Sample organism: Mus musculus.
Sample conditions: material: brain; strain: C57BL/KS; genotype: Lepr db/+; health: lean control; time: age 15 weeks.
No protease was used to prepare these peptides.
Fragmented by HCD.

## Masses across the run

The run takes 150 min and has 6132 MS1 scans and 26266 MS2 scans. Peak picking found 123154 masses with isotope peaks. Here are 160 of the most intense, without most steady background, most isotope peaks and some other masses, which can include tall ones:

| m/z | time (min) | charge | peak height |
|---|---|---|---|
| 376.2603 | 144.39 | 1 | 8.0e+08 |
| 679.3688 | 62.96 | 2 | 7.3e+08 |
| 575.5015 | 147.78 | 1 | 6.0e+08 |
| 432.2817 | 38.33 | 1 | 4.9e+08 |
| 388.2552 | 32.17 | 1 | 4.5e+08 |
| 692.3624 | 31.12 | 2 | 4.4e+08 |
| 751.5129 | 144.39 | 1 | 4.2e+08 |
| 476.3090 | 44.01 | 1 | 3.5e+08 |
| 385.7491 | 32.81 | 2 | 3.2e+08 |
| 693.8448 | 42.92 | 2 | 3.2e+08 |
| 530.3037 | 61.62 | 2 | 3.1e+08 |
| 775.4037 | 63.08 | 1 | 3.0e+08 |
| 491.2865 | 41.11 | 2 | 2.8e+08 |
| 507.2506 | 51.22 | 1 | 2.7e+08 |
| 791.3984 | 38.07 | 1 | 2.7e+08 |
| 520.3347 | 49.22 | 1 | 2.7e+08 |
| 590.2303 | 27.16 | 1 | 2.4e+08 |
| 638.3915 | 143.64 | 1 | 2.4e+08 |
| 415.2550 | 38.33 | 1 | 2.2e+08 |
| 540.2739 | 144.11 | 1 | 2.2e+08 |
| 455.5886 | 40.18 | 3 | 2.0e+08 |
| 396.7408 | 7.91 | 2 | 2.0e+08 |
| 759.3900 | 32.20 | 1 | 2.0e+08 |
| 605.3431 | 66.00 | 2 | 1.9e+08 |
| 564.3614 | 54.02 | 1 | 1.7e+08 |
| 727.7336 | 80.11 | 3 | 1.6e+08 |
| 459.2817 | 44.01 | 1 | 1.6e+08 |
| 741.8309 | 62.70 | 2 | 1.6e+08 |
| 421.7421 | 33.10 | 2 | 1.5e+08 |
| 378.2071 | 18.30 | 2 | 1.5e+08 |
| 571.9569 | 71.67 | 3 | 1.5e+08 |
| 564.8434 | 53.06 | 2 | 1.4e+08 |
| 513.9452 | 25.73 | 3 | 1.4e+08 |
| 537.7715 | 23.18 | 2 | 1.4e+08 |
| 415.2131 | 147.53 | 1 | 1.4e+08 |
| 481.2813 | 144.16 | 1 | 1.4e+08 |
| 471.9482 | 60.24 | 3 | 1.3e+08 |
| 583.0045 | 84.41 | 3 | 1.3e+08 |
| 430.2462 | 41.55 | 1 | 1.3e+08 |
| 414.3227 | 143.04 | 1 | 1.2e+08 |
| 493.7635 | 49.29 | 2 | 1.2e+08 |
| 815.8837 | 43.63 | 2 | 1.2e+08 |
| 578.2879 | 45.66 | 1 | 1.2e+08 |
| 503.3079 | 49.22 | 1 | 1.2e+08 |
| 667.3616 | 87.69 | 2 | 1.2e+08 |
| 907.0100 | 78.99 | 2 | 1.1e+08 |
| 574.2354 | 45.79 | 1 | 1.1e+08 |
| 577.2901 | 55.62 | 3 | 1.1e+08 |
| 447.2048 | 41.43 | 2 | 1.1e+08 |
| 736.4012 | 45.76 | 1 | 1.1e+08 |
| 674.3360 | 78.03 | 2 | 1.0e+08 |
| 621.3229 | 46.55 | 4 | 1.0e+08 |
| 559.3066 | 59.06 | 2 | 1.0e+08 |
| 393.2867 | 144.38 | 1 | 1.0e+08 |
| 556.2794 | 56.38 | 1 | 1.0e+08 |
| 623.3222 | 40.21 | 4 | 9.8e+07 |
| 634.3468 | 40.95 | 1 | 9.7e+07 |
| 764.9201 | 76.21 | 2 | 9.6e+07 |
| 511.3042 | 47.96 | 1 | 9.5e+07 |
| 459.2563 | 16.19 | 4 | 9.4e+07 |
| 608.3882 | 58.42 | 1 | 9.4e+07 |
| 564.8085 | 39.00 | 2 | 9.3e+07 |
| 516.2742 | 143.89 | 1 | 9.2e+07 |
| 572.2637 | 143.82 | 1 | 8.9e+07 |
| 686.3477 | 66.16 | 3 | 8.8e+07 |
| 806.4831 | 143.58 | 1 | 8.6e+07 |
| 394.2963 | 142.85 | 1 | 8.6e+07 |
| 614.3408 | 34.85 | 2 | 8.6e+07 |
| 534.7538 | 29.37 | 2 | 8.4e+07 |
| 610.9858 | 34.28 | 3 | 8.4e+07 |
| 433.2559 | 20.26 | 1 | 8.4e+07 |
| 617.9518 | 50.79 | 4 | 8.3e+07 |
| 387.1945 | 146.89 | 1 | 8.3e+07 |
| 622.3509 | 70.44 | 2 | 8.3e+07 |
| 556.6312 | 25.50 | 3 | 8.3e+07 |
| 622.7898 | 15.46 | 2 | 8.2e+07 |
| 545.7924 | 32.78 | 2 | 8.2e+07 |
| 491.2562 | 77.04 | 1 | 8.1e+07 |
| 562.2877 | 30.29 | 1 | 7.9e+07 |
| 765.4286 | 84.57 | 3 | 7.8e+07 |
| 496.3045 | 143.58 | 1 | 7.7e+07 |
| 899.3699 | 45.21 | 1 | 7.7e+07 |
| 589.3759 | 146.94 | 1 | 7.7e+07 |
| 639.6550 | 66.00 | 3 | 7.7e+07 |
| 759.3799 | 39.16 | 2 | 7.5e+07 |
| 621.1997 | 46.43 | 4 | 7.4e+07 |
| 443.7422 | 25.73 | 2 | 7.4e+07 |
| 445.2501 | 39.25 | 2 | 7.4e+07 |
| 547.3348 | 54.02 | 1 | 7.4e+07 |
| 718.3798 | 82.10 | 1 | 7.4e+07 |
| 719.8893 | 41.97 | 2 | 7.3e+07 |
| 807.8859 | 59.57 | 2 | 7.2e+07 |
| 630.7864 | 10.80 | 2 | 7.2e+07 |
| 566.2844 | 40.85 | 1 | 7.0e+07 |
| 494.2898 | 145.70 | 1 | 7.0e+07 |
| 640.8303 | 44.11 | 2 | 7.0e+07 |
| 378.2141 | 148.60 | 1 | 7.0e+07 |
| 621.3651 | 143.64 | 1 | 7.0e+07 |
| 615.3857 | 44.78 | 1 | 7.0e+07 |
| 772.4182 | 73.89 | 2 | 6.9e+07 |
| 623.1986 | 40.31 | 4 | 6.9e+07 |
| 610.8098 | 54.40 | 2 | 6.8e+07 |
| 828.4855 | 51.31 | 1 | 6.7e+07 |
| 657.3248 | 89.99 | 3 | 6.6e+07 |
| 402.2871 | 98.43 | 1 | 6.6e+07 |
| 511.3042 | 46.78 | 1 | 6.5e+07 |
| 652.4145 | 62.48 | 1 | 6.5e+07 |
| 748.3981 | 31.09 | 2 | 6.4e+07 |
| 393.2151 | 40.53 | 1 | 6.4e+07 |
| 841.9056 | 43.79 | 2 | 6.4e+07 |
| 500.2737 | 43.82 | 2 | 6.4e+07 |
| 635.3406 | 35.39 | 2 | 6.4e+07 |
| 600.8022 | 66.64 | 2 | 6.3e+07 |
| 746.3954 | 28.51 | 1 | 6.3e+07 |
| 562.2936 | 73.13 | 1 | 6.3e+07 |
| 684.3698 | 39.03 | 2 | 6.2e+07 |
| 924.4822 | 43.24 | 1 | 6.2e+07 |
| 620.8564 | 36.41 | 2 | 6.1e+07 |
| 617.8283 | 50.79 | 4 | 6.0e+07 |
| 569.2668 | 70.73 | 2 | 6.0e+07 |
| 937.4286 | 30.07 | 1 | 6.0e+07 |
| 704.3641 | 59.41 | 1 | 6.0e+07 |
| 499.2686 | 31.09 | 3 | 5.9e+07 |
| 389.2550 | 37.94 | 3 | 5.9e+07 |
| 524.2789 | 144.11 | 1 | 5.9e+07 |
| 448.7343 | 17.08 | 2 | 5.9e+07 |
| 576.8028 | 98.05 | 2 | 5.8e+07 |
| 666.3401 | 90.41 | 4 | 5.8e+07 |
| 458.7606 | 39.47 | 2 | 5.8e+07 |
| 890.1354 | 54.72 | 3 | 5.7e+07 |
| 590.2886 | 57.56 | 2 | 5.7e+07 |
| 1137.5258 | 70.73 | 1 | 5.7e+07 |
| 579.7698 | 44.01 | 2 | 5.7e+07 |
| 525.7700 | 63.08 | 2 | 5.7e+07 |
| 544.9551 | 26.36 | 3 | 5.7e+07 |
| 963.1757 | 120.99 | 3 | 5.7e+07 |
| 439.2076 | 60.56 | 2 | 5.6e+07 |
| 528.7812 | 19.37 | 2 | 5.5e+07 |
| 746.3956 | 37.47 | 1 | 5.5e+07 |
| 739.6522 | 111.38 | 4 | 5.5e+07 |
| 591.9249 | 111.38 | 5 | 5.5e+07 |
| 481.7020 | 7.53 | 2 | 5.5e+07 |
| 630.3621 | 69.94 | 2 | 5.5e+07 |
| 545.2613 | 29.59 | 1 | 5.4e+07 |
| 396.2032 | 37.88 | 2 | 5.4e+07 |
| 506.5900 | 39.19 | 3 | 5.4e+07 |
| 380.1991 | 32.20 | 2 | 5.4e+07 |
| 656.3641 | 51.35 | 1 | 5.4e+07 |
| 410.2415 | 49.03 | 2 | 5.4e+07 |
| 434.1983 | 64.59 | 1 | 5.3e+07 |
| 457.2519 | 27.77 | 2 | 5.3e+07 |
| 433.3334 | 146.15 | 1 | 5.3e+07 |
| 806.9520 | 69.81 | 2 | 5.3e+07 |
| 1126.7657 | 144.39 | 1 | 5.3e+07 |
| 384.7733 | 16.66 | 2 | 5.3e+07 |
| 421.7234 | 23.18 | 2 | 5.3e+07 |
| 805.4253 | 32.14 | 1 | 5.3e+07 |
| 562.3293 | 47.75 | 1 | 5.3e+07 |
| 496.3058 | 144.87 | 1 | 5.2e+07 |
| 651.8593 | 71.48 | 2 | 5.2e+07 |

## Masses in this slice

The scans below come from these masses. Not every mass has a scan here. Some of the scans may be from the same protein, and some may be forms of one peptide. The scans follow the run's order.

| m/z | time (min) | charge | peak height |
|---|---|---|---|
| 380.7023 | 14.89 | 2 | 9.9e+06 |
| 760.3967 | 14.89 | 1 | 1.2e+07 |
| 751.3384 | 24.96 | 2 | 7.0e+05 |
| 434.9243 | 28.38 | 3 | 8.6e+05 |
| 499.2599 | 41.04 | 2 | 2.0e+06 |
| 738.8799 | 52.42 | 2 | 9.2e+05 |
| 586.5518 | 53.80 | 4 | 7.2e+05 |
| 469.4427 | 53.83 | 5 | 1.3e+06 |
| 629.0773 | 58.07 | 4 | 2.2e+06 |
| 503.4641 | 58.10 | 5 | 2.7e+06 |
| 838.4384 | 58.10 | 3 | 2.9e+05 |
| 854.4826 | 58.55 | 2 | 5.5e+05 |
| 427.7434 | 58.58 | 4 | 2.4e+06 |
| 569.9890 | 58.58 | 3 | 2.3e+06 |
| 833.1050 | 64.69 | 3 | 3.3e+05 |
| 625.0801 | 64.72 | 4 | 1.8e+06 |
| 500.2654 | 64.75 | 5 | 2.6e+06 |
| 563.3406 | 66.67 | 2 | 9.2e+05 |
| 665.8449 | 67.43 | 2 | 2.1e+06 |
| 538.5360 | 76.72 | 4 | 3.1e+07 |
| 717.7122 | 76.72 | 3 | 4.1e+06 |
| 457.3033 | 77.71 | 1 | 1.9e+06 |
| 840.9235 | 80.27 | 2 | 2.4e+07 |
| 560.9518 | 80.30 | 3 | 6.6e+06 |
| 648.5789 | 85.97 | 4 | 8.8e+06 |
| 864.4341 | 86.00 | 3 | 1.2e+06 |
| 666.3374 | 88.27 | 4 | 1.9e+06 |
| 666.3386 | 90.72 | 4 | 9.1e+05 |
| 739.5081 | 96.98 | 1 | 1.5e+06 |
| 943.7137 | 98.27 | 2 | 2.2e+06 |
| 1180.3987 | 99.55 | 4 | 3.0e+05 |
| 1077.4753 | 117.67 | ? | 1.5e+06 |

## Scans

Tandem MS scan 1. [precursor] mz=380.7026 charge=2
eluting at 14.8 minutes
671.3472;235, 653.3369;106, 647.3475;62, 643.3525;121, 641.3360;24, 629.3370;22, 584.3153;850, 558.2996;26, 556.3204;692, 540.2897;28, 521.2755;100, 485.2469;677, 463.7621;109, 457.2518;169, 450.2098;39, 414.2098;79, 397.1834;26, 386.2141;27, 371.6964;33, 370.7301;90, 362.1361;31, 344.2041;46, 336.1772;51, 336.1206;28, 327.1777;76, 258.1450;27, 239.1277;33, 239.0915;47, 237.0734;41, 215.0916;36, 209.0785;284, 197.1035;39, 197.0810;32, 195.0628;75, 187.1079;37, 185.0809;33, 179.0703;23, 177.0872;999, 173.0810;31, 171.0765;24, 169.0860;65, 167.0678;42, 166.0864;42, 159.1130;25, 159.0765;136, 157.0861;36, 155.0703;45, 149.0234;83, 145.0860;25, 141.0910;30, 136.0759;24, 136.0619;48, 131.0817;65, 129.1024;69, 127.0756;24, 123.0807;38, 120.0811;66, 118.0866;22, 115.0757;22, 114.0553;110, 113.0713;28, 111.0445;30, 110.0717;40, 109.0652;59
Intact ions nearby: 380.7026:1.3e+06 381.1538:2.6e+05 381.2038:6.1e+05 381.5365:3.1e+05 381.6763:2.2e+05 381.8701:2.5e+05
Top candidate: (ac)-AGRSAVSA (confidence 0.99)
Ion assignments: b1 at 114.0553; y2-H2O at 159.0765; internal VS-CO at 159.1130; b2 at 171.0765; y2 at 177.0872; internal VS at 187.1079; y3-H2O at 258.1450; b3 at 327.1777; b7²⁺ at 336.1772; prec-H2O²⁺ at 371.6964; a4 at 386.2141; b4-NH3 at 397.1834; b4 at 414.2098; a5 at 457.2518; b5 at 485.2469; a6 at 556.3204; b6 at 584.3153; y7-H2O at 629.3370; a7 at 643.3525; y7 at 647.3475; b7-H2O at 653.3369; b7 at 671.3472

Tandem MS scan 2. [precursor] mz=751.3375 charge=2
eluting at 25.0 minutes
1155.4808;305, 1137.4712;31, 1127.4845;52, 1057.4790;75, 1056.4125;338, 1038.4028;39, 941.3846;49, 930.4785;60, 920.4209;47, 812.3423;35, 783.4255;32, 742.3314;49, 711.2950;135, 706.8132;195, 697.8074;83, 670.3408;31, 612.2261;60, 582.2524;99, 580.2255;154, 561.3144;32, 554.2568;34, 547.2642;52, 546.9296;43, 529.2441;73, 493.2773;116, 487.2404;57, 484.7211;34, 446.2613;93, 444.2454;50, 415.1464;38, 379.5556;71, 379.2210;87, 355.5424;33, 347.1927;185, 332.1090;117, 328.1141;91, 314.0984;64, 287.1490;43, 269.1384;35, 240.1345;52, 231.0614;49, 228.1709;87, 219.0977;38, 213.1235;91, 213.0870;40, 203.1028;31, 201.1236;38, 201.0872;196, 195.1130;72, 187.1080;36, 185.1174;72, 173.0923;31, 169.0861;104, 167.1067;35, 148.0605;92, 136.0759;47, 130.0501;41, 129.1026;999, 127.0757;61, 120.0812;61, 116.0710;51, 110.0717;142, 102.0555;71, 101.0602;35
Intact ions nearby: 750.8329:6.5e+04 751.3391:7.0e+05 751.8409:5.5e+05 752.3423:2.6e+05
Top candidate: DDTLHETEDVKEA (confidence 0.99)
Ion assignments: immonium E at 102.0555; immonium H at 110.0717; y2-H2O at 201.0872; y2 at 219.0977; internal VK at 228.1709; b2 at 231.0614; b3-H2O at 314.0984; b3 at 332.1090; y3 at 347.1927; y4 at 446.2613; y9²⁺ at 529.2441; a5 at 554.2568; b5 at 582.2524; b12-H2O²⁺ at 697.8074; b12²⁺ at 706.8132; b6 at 711.2950; prec-H2O²⁺ at 742.3314; b7 at 812.3423; y8 at 920.4209; b8 at 941.3846; b9-H2O at 1038.4028; b9 at 1056.4125; y9 at 1057.4790; a10 at 1127.4845; b10-H2O at 1137.4712; b10 at 1155.4808

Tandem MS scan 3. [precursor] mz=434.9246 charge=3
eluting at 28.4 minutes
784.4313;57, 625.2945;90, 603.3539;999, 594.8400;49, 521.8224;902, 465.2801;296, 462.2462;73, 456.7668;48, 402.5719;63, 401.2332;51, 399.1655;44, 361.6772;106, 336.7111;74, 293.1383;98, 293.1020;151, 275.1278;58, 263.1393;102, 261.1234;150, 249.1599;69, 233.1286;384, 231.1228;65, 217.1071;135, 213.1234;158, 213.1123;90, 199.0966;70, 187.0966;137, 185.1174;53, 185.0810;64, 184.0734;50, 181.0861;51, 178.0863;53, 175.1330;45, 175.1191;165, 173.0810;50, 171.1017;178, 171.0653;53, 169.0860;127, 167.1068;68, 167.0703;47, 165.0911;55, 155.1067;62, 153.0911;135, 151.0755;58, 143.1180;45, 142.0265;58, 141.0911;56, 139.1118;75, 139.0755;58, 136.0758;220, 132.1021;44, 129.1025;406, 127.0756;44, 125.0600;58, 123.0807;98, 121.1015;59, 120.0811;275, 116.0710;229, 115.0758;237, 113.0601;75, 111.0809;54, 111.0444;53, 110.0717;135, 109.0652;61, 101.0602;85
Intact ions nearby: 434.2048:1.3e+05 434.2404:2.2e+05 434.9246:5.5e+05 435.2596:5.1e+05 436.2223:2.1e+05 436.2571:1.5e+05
Top candidate: PYLKEVIRER (confidence 0.98)
Ion assignments: immonium Y at 136.0758; y1 at 175.1191; a2 at 233.1286; b2 at 261.1234; y5²⁺ at 336.7111; y6²⁺ at 401.2332; y9³⁺ at 402.5719; y7-NH3²⁺ at 456.7668; y7²⁺ at 465.2801; y8²⁺ at 521.8224; y9-NH3²⁺ at 594.8400; y9²⁺ at 603.3539; y6-NH3 at 784.4313

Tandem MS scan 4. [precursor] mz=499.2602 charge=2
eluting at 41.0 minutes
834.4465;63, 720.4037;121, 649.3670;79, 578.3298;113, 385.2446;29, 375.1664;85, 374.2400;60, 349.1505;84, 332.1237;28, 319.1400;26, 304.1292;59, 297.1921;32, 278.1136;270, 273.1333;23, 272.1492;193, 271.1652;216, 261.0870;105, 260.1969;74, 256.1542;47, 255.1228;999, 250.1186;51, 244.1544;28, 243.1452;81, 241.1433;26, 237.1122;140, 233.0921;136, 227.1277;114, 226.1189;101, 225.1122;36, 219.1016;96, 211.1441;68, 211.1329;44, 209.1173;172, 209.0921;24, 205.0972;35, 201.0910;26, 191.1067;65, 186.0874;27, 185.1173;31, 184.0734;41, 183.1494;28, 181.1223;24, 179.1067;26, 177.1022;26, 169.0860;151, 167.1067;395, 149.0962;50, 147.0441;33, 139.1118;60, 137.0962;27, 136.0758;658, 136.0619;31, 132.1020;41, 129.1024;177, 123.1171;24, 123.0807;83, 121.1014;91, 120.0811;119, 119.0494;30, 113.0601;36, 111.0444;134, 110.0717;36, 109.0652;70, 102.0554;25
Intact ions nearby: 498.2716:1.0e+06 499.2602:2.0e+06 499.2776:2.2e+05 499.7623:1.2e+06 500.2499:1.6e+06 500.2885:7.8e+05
Top candidate: YNAAGFNKL (confidence 0.99)
Ion assignments: immonium F at 120.0811; y1 at 132.1020; immonium Y at 136.0758; a2 at 250.1186; y2 at 260.1969; b2-NH3 at 261.0870; b2 at 278.1136; internal GFN at 319.1400; b3-NH3 at 332.1237; b3 at 349.1505; y3 at 374.2400; y5 at 578.3298; y6 at 649.3670; y7 at 720.4037; y8 at 834.4465

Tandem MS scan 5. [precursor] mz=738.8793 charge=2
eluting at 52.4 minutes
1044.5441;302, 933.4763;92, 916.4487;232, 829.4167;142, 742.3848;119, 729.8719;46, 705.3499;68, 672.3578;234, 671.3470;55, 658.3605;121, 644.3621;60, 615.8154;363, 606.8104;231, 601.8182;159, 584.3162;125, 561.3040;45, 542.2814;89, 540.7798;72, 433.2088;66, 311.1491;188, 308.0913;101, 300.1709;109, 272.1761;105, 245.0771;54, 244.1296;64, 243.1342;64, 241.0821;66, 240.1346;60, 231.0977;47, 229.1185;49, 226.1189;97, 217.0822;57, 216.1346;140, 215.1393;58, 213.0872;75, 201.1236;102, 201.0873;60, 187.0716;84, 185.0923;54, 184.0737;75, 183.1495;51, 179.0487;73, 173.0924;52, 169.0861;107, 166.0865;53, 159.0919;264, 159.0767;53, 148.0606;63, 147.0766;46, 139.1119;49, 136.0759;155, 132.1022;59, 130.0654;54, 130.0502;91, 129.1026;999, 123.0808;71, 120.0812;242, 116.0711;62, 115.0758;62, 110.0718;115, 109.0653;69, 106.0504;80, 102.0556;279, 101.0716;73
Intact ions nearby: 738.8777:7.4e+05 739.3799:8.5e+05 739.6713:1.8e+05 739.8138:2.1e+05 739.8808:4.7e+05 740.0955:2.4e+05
Top candidate: (ac)-AGRSAVSASSKWLD (confidence 0.99)
Ion assignments: immonium W at 159.0919; y2-H2O at 229.1185; y3 at 433.2088; y4 at 561.3040; b6 at 584.3162; b12-H2O²⁺ at 606.8104; b12²⁺ at 615.8154; b7 at 671.3470; b13²⁺ at 672.3578; prec-H2O²⁺ at 729.8719; b8 at 742.3848; b9 at 829.4167; b10 at 916.4487; b11 at 1044.5441

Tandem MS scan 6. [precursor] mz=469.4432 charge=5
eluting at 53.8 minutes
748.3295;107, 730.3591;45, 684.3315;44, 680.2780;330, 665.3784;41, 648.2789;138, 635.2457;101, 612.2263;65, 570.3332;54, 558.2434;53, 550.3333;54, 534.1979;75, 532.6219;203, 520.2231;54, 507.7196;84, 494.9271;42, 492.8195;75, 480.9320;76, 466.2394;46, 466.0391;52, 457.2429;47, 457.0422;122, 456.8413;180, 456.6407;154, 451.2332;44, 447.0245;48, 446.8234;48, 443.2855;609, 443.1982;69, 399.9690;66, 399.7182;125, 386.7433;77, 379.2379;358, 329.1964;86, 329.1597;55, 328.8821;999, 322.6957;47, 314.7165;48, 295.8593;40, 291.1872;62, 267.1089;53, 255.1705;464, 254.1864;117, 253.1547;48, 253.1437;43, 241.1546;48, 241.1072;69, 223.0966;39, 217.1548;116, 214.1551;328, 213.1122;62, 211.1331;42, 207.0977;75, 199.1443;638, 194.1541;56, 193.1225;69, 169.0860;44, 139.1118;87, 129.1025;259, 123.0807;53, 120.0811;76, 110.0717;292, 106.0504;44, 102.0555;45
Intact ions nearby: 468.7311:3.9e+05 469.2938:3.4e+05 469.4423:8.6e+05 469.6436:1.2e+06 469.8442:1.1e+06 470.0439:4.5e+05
Top candidate: M(ox)RDDTLHETEDVKEAIRRL (confidence 0.99)
Ion assignments: immonium E at 102.0555; immonium H at 110.0717; internal HE at 267.1089; y7³⁺ at 295.8593; y5²⁺ at 314.7165; y8³⁺ at 328.8821; y6²⁺ at 379.2379; b7²⁺ at 443.1982; y7²⁺ at 443.2855; prec-CH4SO⁵⁺ at 456.6407; prec-CH4SO⁵⁺ 13C at 456.8413; prec-CH4SO⁵⁺ 13C2 at 457.0422; prec-CH4SO⁵⁺ 13C3 at 457.2429; prec-NH3⁵⁺ at 466.0391; prec-NH3⁵⁺ 13C at 466.2394; y8²⁺ at 492.8195; b8²⁺ at 507.7196; y13³⁺ at 532.6219; b4 at 534.1979; y9²⁺ at 550.3333; b9²⁺ at 558.2434; b5 at 635.2457; y11²⁺ at 665.3784; b11²⁺ at 680.2780; b6-CH4SO at 684.3315; b6 at 748.3295

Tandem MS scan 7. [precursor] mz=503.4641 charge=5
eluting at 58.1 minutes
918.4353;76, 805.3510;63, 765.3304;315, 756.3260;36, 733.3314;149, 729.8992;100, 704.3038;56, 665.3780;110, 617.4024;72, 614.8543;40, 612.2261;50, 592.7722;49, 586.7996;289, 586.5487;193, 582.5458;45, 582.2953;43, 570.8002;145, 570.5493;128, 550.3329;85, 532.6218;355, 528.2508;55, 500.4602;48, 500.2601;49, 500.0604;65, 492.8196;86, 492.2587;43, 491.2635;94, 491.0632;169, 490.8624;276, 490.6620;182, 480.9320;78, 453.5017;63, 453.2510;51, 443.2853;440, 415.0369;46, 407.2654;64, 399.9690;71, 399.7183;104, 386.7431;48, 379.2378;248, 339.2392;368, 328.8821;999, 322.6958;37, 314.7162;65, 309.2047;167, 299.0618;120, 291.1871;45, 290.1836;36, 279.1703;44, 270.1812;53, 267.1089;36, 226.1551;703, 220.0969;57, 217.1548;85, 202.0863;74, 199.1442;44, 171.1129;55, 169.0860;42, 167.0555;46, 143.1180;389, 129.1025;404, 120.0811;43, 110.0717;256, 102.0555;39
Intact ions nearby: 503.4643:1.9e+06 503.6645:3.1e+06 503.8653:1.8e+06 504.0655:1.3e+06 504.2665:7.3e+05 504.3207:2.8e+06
Relative to scan 6, the neutral mass is about 170.10 Da heavier. Recurring here: scan 6's y5²⁺, y6²⁺, y7²⁺, y8²⁺, y8³⁺, y9²⁺, y11²⁺ and y13³⁺. Moved by the same mass, divided by the ion's charge: scan 6's b4 to 704.3038 (b6 here), b5 to 805.3510 (b7 here), b6 to 918.4353 (b8 here), b7²⁺ to 528.2508 (b9²⁺ here), b8²⁺ to 592.7722 (b10²⁺ here).
Top candidate: GLM(ox)RDDTLHETEDVKEAIRRL (confidence 0.99)
Ion assignments: immonium E at 102.0555; immonium H at 110.0717; a2 at 143.1180; b2 at 171.1129; internal HE at 267.1089; y5²⁺ at 314.7162; y8³⁺ at 328.8821; y6²⁺ at 379.2378; y7²⁺ at 443.2853; prec-CH4SO⁵⁺ at 490.6620; prec-CH4SO⁵⁺ 13C at 490.8624; prec-CH4SO⁵⁺ 13C2 at 491.0632; prec-CH4SO⁵⁺ 13C3 at 491.2635; y8²⁺ at 492.8196; prec-NH3⁵⁺ at 500.0604; prec-NH3⁵⁺ 13C at 500.2601; prec-NH3⁵⁺ 13C2 at 500.4602; b9²⁺ at 528.2508; y13³⁺ at 532.6218; y9²⁺ at 550.3329; b10²⁺ at 592.7722; y10²⁺ at 614.8543; y11²⁺ at 665.3780; b6 at 704.3038; y12²⁺ at 729.8992; b13-H2O²⁺ at 756.3260; b13²⁺ at 765.3304; b7 at 805.3510; b8 at 918.4353

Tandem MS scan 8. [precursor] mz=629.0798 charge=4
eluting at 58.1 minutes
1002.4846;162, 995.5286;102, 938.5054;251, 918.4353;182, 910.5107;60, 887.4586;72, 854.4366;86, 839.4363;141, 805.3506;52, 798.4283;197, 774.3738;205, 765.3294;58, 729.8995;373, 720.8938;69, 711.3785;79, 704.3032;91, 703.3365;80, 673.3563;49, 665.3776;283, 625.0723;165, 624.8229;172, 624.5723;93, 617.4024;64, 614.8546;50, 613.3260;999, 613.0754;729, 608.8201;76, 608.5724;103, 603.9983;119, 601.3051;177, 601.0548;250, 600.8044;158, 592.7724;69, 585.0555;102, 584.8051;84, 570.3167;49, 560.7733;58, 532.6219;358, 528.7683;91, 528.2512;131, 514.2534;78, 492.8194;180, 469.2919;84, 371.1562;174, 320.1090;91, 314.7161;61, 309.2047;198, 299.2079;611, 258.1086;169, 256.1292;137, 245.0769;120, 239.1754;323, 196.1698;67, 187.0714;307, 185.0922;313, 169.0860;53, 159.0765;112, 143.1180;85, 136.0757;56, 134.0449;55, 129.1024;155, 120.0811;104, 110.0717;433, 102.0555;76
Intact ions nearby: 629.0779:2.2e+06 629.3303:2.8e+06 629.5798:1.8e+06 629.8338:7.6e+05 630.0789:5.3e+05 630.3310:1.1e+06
Same neutral mass as scan 7, at another charge and at about the same time. The peaks in common include that scan's b10²⁺, b13²⁺, y5²⁺, y8²⁺, y10²⁺, y11²⁺, y12²⁺ and y13³⁺.
Top candidate: GLM(ox)RDDTLHETEDVKEAIRRL (confidence 0.90)
Ion assignments: immonium E at 102.0555; immonium H at 110.0717; a2 at 143.1180; y5²⁺ at 314.7161; y8²⁺ at 492.8194; b9²⁺ at 528.2512; y13³⁺ at 532.6219; y14³⁺ at 570.3167; b10²⁺ at 592.7724; y15³⁺ at 603.9983; prec-CH4SO⁴⁺ at 613.0754; prec-CH4SO⁴⁺ 13C at 613.3260; y10²⁺ at 614.8546; prec-H2O⁴⁺ at 624.5723; prec-NH3⁴⁺ at 624.8229; prec-NH3⁴⁺ 13C at 625.0723; y11²⁺ at 665.3776; b6 at 704.3032; y12-H2O²⁺ at 720.8938; y12²⁺ at 729.8995; b13²⁺ at 765.3294; y13²⁺ at 798.4283; b7 at 805.3506; b8-CH4SO at 854.4366; b8 at 918.4353

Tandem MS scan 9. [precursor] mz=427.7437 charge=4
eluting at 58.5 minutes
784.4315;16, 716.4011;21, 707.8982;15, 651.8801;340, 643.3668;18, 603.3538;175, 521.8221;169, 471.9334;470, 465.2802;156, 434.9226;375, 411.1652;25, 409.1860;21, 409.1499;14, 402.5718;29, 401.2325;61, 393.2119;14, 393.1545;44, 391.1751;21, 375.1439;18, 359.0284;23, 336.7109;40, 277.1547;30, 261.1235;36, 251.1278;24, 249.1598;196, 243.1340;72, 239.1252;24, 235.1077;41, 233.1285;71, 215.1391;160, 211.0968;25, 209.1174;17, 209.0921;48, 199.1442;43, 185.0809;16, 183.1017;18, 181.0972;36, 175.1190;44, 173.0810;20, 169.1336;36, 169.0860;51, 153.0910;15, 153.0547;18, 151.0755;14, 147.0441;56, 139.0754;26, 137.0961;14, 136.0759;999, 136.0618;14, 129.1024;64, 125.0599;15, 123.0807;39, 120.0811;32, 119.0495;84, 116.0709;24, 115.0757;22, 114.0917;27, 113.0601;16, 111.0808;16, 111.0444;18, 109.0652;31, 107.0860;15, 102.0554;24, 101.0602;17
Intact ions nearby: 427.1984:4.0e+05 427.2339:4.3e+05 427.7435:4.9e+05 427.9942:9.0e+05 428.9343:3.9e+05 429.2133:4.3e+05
Compared with scan 3, the neutral mass is about 405.19 Da heavier. Recurring here: scan 3's y1, y5²⁺, y6²⁺, y7²⁺, y8²⁺, y9²⁺ and y9³⁺.
Top candidate: YLEPYLKEVIRER (confidence 0.99)
Ion assignments: immonium E at 102.0554; immonium Y at 136.0759; y1 at 175.1190; internal LE-CO at 215.1391; internal PY-CO at 233.1285; internal LE at 243.1340; a2 at 249.1598; internal PY at 261.1235; b2 at 277.1547; y5²⁺ at 336.7109; y6²⁺ at 401.2325; y9³⁺ at 402.5718; y10³⁺ at 434.9226; y7²⁺ at 465.2802; y8²⁺ at 521.8221; y9²⁺ at 603.3538; y10-NH3²⁺ at 643.3668; y10²⁺ at 651.8801; y11²⁺ at 716.4011; y6-NH3 at 784.4315

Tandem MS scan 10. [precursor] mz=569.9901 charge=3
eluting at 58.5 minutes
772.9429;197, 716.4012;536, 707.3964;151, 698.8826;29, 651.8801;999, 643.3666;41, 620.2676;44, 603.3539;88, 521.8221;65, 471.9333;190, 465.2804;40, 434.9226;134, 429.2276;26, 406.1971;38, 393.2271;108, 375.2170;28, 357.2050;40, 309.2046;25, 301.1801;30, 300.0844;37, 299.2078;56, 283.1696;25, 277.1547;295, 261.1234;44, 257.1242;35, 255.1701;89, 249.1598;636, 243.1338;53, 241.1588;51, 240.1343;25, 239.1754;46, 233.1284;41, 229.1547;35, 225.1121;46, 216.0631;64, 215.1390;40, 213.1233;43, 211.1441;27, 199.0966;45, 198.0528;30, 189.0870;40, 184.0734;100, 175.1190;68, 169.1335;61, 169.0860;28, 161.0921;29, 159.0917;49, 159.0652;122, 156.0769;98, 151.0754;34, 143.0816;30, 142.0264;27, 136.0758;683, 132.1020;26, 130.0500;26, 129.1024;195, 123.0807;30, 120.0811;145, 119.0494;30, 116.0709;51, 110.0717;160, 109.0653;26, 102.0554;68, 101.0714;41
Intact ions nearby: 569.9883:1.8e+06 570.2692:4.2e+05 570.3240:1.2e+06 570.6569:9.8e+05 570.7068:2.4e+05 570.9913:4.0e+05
Same neutral mass as scan 9, at another charge and at about the same time. Shared peaks include scan 9's b2, y1, y7²⁺, y8²⁺, y9²⁺, y10²⁺, y10³⁺ and y11²⁺.
Top candidate: YLEPYLKEVIRER (confidence 0.99)
Ion assignments: immonium E at 102.0554; immonium Y at 136.0758; y1 at 175.1190; internal LE-CO at 215.1390; internal PY-CO at 233.1284; internal LE at 243.1338; a2 at 249.1598; internal PY at 261.1234; b2 at 277.1547; b3 at 406.1971; y10³⁺ at 434.9226; y7²⁺ at 465.2804; y8²⁺ at 521.8221; y9²⁺ at 603.3539; y10-NH3²⁺ at 643.3666; y10²⁺ at 651.8801; y11-H2O²⁺ at 707.3964; y11²⁺ at 716.4012; y12²⁺ at 772.9429

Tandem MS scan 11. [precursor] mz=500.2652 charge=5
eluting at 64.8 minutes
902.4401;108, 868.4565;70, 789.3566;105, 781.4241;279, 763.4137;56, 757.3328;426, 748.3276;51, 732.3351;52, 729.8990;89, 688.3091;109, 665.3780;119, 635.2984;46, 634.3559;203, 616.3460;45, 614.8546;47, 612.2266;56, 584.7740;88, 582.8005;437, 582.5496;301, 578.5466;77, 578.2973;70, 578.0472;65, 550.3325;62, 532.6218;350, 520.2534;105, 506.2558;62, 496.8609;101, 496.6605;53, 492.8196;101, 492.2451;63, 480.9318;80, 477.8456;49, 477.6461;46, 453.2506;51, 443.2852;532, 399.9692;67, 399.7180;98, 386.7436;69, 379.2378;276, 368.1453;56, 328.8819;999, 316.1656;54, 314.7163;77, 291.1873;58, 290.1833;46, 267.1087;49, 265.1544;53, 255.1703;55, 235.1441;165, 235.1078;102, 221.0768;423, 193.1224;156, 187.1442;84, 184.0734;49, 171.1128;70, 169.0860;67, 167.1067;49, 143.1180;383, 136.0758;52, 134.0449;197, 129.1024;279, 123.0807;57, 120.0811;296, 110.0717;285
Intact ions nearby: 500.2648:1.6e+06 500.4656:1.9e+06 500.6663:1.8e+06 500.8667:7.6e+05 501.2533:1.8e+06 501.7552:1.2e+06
Compared with scan 7, the neutral mass is about 15.99 Da lighter. The peaks in common include scan 7's y7²⁺, y8²⁺, y8³⁺, y9²⁺, y10²⁺, y11²⁺, y12²⁺ and y13³⁺. Shifted by that mass, divided by the ion's charge: scan 7's b6 to 688.3091, b7 to 789.3566, b8 to 902.4401, b9²⁺ to 520.2534, b10²⁺ to 584.7740.
Top candidate: GLMRDDTLHETEDVKEAIRRL (confidence 0.99)
Ion assignments: immonium H at 110.0717; a2 at 143.1180; b2 at 171.1128; internal HE at 267.1087; y5²⁺ at 314.7163; y8³⁺ at 328.8819; y6²⁺ at 379.2378; y7²⁺ at 443.2852; y8²⁺ at 492.8196; prec-H2O⁵⁺ at 496.6605; prec-NH3⁵⁺ at 496.8609; b9²⁺ at 520.2534; y13³⁺ at 532.6218; y9²⁺ at 550.3325; b10²⁺ at 584.7740; y10²⁺ at 614.8546; b11²⁺ at 635.2984; y11²⁺ at 665.3780; b6 at 688.3091; y12²⁺ at 729.8990; b13-H2O²⁺ at 748.3276; b13²⁺ at 757.3328; b7 at 789.3566; b8 at 902.4401

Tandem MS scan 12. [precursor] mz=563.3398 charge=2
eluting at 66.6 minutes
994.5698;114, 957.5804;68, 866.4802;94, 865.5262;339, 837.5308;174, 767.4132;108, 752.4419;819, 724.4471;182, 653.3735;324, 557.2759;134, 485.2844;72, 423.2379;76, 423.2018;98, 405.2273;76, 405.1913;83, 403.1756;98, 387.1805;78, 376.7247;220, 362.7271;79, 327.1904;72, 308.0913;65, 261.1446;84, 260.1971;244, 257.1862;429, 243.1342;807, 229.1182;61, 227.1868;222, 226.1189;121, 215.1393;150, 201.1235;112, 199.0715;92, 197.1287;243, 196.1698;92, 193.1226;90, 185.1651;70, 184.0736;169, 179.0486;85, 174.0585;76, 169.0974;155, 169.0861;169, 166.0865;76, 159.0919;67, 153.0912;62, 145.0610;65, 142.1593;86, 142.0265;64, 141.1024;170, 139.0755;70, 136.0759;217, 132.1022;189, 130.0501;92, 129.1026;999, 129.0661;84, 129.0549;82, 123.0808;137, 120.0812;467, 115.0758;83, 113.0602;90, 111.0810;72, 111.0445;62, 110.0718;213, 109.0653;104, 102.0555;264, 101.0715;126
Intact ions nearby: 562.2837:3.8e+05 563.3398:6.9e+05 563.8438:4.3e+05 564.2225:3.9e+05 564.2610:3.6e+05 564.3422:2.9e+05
Top candidate: PAGLM(ox)APLVKL (confidence 0.90)
Ion assignments: y1 at 132.1022; a2 at 141.1024; b2 at 169.0974; b3 at 226.1189; y2 at 260.1971; b6 at 557.2759; b8 at 767.4132; b9 at 866.4802; y9 at 957.5804; b10 at 994.5698
Likely also present: QRSIPAVLEI [z=2] - y2 at 261.1446; b4 at 485.2844; b6 at 653.3735; b7 at 752.4419; b8 at 865.5262

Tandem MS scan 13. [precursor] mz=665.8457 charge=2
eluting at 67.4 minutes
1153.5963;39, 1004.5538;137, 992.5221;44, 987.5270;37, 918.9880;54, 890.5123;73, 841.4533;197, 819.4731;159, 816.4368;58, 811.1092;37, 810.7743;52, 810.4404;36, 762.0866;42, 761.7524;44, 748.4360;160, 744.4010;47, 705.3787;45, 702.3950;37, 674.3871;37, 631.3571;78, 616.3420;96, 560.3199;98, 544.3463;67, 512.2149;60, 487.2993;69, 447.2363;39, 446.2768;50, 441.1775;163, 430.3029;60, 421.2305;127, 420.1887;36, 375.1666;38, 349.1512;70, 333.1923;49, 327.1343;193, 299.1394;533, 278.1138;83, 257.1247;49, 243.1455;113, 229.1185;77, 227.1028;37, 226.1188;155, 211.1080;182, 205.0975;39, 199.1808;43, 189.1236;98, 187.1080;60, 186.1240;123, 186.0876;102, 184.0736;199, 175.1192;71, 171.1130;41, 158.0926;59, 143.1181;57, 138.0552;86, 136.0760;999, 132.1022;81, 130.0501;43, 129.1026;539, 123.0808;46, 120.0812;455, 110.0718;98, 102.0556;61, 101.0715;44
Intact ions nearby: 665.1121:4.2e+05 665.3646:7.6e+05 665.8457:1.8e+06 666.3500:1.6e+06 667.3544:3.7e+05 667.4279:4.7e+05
Top candidate: YYNAAGFNKLGL (confidence 0.99)
Ion assignments: immonium F at 120.0812; y1 at 132.1022; immonium Y at 136.0760; internal NA-CO at 158.0926; y2-H2O at 171.1130; internal NA at 186.0876; y2 at 189.1236; internal GF at 205.0975; internal NK at 243.1455; internal NAA at 257.1247; internal YN at 278.1138; a2 at 299.1394; b2 at 327.1343; internal YNA at 349.1512; internal YNAA at 420.1887; y4 at 430.3029; b3 at 441.1775; internal GFNK at 447.2363; b4 at 512.2149; y5 at 544.3463; y6-NH3 at 674.3871; y7 at 748.4360; y8 at 819.4731; y9 at 890.5123; y10-NH3 at 987.5270; y10 at 1004.5538

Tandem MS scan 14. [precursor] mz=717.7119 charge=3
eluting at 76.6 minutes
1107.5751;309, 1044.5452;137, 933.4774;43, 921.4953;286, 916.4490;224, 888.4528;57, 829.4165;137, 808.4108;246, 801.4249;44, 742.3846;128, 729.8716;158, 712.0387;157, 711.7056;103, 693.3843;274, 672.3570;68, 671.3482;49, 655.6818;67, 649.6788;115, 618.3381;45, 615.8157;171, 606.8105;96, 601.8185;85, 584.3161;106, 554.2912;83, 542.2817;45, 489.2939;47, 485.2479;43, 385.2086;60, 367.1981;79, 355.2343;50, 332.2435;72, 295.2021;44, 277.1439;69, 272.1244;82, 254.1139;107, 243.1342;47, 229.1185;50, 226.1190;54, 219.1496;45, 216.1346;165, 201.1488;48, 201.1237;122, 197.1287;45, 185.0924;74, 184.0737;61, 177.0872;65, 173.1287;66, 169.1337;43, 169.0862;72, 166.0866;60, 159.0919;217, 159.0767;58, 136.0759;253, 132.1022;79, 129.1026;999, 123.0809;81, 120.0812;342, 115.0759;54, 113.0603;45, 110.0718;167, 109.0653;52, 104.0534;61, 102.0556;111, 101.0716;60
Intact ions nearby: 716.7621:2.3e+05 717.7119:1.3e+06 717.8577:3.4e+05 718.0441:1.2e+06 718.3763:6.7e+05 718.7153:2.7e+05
Against scan 5, the neutral mass is about 674.37 Da heavier. The peaks in common include that scan's b6, b7, b8, b9, b10, b11, b12²⁺ and b13²⁺. Shifted by that mass: scan 5's y3 to 1107.5751 (y8 here).
Top candidate: (ac)-AGRSAVSASSKWLDGFRKW (confidence 0.99)
Ion assignments: immonium F at 120.0812; internal SA at 159.0767; immonium W at 159.0919; internal LD-CO at 201.1237; internal SK at 216.1346; internal LD at 229.1185; b5 at 485.2479; y3 at 489.2939; y8²⁺ at 554.2912; b6 at 584.3161; b12-H2O²⁺ at 606.8105; b12²⁺ at 615.8157; y9²⁺ at 618.3381; b7 at 671.3482; b13²⁺ at 672.3570; y5 at 693.3843; prec-H2O³⁺ at 711.7056; prec-NH3³⁺ at 712.0387; b14²⁺ at 729.8716; b8 at 742.3846; a9 at 801.4249; y6 at 808.4108; b9 at 829.4165; a10 at 888.4528; b10 at 916.4490; y7 at 921.4953; b11 at 1044.5452; y8 at 1107.5751

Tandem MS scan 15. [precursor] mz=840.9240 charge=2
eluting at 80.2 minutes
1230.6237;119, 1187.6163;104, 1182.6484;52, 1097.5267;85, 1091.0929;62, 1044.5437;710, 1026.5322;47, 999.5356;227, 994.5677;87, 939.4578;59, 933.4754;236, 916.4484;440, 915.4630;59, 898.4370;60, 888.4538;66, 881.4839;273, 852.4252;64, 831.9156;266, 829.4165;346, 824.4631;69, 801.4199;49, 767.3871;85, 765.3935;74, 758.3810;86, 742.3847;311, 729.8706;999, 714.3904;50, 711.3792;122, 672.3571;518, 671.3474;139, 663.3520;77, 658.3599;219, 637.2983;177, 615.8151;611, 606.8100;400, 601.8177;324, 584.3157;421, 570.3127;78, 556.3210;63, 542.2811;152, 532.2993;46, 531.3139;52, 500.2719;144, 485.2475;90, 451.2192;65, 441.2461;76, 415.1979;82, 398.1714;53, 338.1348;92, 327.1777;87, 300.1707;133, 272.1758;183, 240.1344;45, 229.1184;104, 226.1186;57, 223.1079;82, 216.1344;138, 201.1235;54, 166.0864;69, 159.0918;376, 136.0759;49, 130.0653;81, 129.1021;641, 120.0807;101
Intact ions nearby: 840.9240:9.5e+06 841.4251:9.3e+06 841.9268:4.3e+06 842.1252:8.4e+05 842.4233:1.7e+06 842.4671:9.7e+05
Relative to scan 5, this peptide measures about 204.09 Da heavier. Shared peaks include that scan's b6, b7, b8, b9, b10, b11, b12²⁺ and b13²⁺. Moved by the same mass: that scan's y3 to 637.2983 (y5 here), y4 to 765.3935 (y6 here).
Top candidate: (ac)-AGRSAVSASSKWLDGF (confidence 0.99)
Ion assignments: immonium F at 120.0807; immonium W at 159.0918; y1 at 166.0864; internal LD-CO at 201.1235; internal SK at 216.1344; y2 at 223.1079; internal LD at 229.1184; internal WL-CO at 272.1758; internal WL at 300.1707; b3 at 327.1777; y3 at 338.1348; internal WLD at 415.1979; y4 at 451.2192; b5 at 485.2475; a6 at 556.3210; b6 at 584.3157; b12-H2O²⁺ at 606.8100; b12²⁺ at 615.8151; y5 at 637.2983; b13-H2O²⁺ at 663.3520; b7 at 671.3474; b13²⁺ at 672.3571; a8 at 714.3904; b14²⁺ at 729.8706; b8 at 742.3847; b15²⁺ at 758.3810; y6 at 765.3935; a9 at 801.4199; b9 at 829.4165; prec-H2O²⁺ at 831.9156; y7 at 852.4252; a10 at 888.4538; b10-H2O at 898.4370; b10 at 916.4484; y8 at 939.4578; b11-H2O at 1026.5322; b11 at 1044.5437; y10 at 1097.5267; b12 at 1230.6237

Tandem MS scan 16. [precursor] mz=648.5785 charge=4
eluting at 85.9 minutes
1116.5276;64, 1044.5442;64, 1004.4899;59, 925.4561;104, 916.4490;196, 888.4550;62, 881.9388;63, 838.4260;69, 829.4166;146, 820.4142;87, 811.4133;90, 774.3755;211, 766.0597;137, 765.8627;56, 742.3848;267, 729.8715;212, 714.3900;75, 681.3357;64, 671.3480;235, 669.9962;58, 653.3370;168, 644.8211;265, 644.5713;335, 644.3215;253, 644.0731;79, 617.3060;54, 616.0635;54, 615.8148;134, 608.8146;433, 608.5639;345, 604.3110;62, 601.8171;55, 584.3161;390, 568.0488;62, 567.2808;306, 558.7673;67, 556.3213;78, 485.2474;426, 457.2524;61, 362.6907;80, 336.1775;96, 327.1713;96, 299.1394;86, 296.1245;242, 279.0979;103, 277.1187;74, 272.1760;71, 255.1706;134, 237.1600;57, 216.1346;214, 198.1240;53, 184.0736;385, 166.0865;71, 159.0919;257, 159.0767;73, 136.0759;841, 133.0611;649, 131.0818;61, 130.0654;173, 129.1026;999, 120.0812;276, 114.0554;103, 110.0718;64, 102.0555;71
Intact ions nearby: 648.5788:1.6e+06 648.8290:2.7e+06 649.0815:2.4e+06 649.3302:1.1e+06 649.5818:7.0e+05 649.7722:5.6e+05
Against scan 14, this peptide measures about 440.17 Da heavier. Recurring here: scan 14's b6, b7, b8, b9, b10, b11, b12²⁺ and b14²⁺. Shifted by that mass, divided by the ion's charge: that scan's y8²⁺ to 774.3755 (y11²⁺ here), y9²⁺ to 838.4260 (y12²⁺ here).
Top candidate: (ac)-AGRSAVSASSKWLDGFRKWYYN (confidence 0.99)
Ion assignments: b1 at 114.0554; immonium F at 120.0812; internal SA-CO at 131.0818; y1 at 133.0611; immonium Y at 136.0759; internal SA at 159.0767; immonium W at 159.0919; internal SK-H2O at 198.1240; internal SK at 216.1346; y2-NH3 at 279.0979; y2 at 296.1245; b7²⁺ at 336.1775; b8-H2O²⁺ at 362.6907; a5 at 457.2524; b5 at 485.2474; a6 at 556.3213; y8-NH3²⁺ at 558.7673; y8²⁺ at 567.2808; b6 at 584.3161; b12²⁺ at 615.8148; y14³⁺ at 617.3060; prec-H2O⁴⁺ at 644.0731; prec-NH3⁴⁺ at 644.3215; prec-NH3⁴⁺ 13C at 644.5713; prec-NH3⁴⁺ 13C2 at 644.8211; b7-H2O at 653.3370; y16³⁺ at 669.9962; b7 at 671.3480; y10²⁺ at 681.3357; a8 at 714.3900; b14²⁺ at 729.8715; b8 at 742.3848; y11-NH3²⁺ at 765.8627; b20³⁺ at 766.0597; y11²⁺ at 774.3755; b9-H2O at 811.4133; b21³⁺ at 820.4142; b9 at 829.4166; y12²⁺ at 838.4260; y13²⁺ at 881.9388; a10 at 888.4550; b10 at 916.4490; y14²⁺ at 925.4561; y16²⁺ at 1004.4899; b11 at 1044.5442; y8-NH3 at 1116.5276

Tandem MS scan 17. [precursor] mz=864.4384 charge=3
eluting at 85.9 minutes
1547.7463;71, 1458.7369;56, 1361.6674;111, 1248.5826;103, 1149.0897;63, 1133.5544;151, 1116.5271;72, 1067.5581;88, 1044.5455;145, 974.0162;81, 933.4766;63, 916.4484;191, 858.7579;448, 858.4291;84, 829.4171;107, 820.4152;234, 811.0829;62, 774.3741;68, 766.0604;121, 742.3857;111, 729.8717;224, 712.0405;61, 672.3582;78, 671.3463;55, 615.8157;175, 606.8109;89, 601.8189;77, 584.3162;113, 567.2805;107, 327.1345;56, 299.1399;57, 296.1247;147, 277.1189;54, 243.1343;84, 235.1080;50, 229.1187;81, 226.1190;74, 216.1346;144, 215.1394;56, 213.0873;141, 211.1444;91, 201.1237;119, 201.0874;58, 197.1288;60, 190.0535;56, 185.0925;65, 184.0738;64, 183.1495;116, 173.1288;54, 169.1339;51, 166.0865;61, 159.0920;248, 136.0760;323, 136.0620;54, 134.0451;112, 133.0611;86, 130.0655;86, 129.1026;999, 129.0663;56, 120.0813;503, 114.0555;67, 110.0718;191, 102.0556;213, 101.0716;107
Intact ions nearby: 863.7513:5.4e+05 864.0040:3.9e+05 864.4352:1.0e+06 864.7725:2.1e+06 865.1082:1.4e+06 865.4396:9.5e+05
The same neutral mass as scan 16, in a different charge state and at about the same time. Shared peaks include that scan's b10, b11, b12²⁺, b14²⁺, y1, y2, y8²⁺ and y11²⁺.
Top candidate: (ac)-AGRSAVSASSKWLDGFRKWYYN (confidence 0.99)
Ion assignments: b1 at 114.0555; immonium F at 120.0813; y1 at 133.0611; immonium Y at 136.0760; immonium W at 159.0920; internal LD-CO at 201.1237; internal SK at 216.1346; internal LD at 229.1187; y2 at 296.1247; internal YY-CO at 299.1399; internal YY at 327.1345; y8²⁺ at 567.2805; b6 at 584.3162; b12-H2O²⁺ at 606.8109; b12²⁺ at 615.8157; b7 at 671.3463; b13²⁺ at 672.3582; b14²⁺ at 729.8717; b8 at 742.3857; y11²⁺ at 774.3741; b9 at 829.4171; prec-H2O³⁺ at 858.4291; prec-NH3³⁺ at 858.7579; b10 at 916.4484; b18²⁺ at 974.0162; b11 at 1044.5455; y8-NH3 at 1116.5271; y8 at 1133.5544; y9 at 1248.5826; y10 at 1361.6674; b14 at 1458.7369; y11 at 1547.7463

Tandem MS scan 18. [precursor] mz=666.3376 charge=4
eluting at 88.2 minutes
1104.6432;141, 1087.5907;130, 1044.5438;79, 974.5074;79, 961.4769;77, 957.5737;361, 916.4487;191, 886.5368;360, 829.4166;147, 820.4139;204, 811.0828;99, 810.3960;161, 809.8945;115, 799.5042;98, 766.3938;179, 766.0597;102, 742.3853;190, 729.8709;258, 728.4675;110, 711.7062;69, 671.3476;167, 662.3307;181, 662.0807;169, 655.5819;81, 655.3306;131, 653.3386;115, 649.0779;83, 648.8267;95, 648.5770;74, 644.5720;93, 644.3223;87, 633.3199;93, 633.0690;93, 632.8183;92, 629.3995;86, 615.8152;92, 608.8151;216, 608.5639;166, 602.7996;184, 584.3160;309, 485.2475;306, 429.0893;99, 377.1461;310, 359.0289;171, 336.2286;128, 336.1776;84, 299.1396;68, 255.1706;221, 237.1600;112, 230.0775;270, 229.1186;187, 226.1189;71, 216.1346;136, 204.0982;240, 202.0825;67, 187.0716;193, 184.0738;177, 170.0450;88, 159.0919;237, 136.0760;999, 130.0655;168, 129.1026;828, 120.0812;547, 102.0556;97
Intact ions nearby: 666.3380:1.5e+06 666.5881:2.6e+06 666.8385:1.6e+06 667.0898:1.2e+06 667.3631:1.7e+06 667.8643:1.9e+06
Relative to scan 17, the neutral mass is about 71.03 Da heavier. Recurring here: scan 17's b6, b7, b8, b9, b10, b11, b12²⁺ and b14²⁺. Shifted by that mass, divided by the ion's charge: that scan's y8²⁺ to 602.7996 (y9²⁺ here), y11²⁺ to 809.8945 (y12²⁺ here).
Top candidate: (ac)-AGRSAVSASSKWLDGFRKWYYNA (confidence 0.99)
Ion assignments: immonium F at 120.0812; immonium Y at 136.0760; immonium W at 159.0919; y2-NH3 at 187.0716; y2 at 204.0982; internal SK at 216.1346; internal LD at 229.1186; b7²⁺ at 336.1776; b5 at 485.2475; b6 at 584.3160; y9²⁺ at 602.7996; b12²⁺ at 615.8152; b7-H2O at 653.3386; prec-NH3⁴⁺ at 662.0807; prec-NH3⁴⁺ 13C at 662.3307; b7 at 671.3476; b19³⁺ at 711.7062; b14²⁺ at 729.8709; b8 at 742.3853; b20³⁺ at 766.0597; b20³⁺ 13C at 766.3938; y12²⁺ at 809.8945; y12²⁺ 13C at 810.3960; b21³⁺ at 820.4139; b9 at 829.4166; b10 at 916.4487; b11 at 1044.5438

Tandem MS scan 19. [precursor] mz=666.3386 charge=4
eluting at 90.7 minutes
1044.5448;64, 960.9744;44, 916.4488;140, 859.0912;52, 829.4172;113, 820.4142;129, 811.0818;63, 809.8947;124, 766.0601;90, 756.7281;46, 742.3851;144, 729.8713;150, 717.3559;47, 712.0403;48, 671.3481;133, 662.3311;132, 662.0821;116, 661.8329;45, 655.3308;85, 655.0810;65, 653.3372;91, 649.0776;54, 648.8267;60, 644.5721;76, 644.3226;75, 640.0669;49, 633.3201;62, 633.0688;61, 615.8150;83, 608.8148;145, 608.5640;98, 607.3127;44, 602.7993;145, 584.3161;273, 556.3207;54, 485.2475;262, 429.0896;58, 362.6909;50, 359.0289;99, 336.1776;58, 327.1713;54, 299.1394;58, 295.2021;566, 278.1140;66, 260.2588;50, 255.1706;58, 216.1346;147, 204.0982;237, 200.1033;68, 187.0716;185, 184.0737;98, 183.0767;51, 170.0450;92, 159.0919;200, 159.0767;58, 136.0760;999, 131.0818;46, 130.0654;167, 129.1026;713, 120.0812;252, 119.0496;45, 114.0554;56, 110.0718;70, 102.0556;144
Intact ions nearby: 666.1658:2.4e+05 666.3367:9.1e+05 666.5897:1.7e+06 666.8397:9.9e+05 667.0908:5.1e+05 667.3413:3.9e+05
The same precursor as scan 18, but 2 min later. Recurring here: that scan's b11, b12²⁺, b14²⁺, b20³⁺, b21³⁺, y2, y9²⁺ and y12²⁺.
Top candidate: (ac)-AGRSAVSASSKWLDGFRKWYYNA (confidence 0.99)
Ion assignments: b1 at 114.0554; immonium F at 120.0812; internal SA-CO at 131.0818; immonium Y at 136.0760; internal SA at 159.0767; immonium W at 159.0919; y2-NH3 at 187.0716; y2 at 204.0982; internal SK at 216.1346; internal YN at 278.1140; b7²⁺ at 336.1776; b8-H2O²⁺ at 362.6909; b5 at 485.2475; a6 at 556.3207; b6 at 584.3161; y9²⁺ at 602.7993; b12²⁺ at 615.8150; b7-H2O at 653.3372; prec-H2O⁴⁺ at 661.8329; prec-NH3⁴⁺ at 662.0821; prec-NH3⁴⁺ 13C at 662.3311; b7 at 671.3481; b14²⁺ at 729.8713; b8 at 742.3851; b20³⁺ at 766.0601; y12²⁺ at 809.8947; b21³⁺ at 820.4142; b9 at 829.4172; b10 at 916.4488; y15²⁺ at 960.9744; b11 at 1044.5448

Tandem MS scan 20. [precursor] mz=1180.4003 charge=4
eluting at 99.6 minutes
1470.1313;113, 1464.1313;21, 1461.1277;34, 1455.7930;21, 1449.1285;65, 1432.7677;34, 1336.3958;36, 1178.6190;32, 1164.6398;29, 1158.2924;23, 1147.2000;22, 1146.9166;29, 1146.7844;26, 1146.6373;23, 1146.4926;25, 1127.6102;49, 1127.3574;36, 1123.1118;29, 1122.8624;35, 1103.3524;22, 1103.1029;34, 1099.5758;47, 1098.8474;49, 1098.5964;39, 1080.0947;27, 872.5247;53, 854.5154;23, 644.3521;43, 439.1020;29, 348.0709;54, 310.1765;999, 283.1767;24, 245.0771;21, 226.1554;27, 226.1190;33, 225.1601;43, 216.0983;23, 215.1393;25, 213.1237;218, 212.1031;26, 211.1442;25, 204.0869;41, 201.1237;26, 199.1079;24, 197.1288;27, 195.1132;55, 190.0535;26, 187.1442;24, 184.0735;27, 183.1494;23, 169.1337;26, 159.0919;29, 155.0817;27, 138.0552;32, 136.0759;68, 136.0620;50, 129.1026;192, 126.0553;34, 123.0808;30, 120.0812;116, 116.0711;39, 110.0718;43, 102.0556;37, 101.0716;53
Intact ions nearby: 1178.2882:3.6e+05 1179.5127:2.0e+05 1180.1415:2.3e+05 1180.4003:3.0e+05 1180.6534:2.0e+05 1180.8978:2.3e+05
Top candidate: no reliable match

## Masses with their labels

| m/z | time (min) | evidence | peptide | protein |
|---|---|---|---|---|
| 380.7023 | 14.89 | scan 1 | (ac)-AGRSAVSA | Uqcrb |
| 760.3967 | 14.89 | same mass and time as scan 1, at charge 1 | (ac)-AGRSAVSA | Uqcrb |
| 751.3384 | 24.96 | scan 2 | DDTLHETEDVKEA | Uqcrb |
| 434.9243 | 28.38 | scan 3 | PYLKEVIRER | Uqcrb |
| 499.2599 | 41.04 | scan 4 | YNAAGFNKL | Uqcrb |
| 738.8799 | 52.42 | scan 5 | (ac)-AGRSAVSASSKWLD | Uqcrb |
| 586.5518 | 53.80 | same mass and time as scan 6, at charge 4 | M(ox)RDDTLHETEDVKEAIRRL | Uqcrb |
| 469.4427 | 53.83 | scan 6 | M(ox)RDDTLHETEDVKEAIRRL | Uqcrb |
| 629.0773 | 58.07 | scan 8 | GLM(ox)RDDTLHETEDVKEAIRRL | Uqcrb |
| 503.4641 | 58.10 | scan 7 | GLM(ox)RDDTLHETEDVKEAIRRL | Uqcrb |
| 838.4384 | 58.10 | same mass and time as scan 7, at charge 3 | GLM(ox)RDDTLHETEDVKEAIRRL | Uqcrb |
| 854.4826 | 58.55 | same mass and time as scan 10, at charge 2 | YLEPYLKEVIRER | Uqcrb |
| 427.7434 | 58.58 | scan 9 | YLEPYLKEVIRER | Uqcrb |
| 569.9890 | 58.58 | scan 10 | YLEPYLKEVIRER | Uqcrb |
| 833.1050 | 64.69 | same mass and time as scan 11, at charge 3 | GLMRDDTLHETEDVKEAIRRL | Uqcrb |
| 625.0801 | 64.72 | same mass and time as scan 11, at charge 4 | GLMRDDTLHETEDVKEAIRRL | Uqcrb |
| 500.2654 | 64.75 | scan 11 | GLMRDDTLHETEDVKEAIRRL | Uqcrb |
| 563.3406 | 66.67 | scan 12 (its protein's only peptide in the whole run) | PAGLM(ox)APLVKL | Cherp (rests on one peptide) |
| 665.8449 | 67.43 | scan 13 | YYNAAGFNKLGL | Uqcrb |
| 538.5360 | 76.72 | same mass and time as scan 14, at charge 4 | (ac)-AGRSAVSASSKWLDGFRKW | Uqcrb |
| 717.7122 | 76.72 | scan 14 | (ac)-AGRSAVSASSKWLDGFRKW | Uqcrb |
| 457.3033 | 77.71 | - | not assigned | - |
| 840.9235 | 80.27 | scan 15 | (ac)-AGRSAVSASSKWLDGF | Uqcrb |
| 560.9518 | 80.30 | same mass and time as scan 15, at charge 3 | (ac)-AGRSAVSASSKWLDGF | Uqcrb |
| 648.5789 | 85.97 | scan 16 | (ac)-AGRSAVSASSKWLDGFRKWYYN | Uqcrb |
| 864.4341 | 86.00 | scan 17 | (ac)-AGRSAVSASSKWLDGFRKWYYN | Uqcrb |
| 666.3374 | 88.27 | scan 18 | (ac)-AGRSAVSASSKWLDGFRKWYYNA | Uqcrb |
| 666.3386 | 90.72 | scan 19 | (ac)-AGRSAVSASSKWLDGFRKWYYNA | Uqcrb |
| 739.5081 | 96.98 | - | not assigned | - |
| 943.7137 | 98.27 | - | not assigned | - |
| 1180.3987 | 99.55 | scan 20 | not assigned | - |
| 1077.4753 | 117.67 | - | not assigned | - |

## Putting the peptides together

- Scans 1, 2, 3, 4, 5, 6, 7, 8, 9, 10, 11, 13, 14, 15, 16, 17, 18 and 19: 13 peptides of Cytochrome b-c1 complex subunit 7 (Uqcrb, Q9D855). These scans cover residues 2-51 and 90-102 of its 111 residues.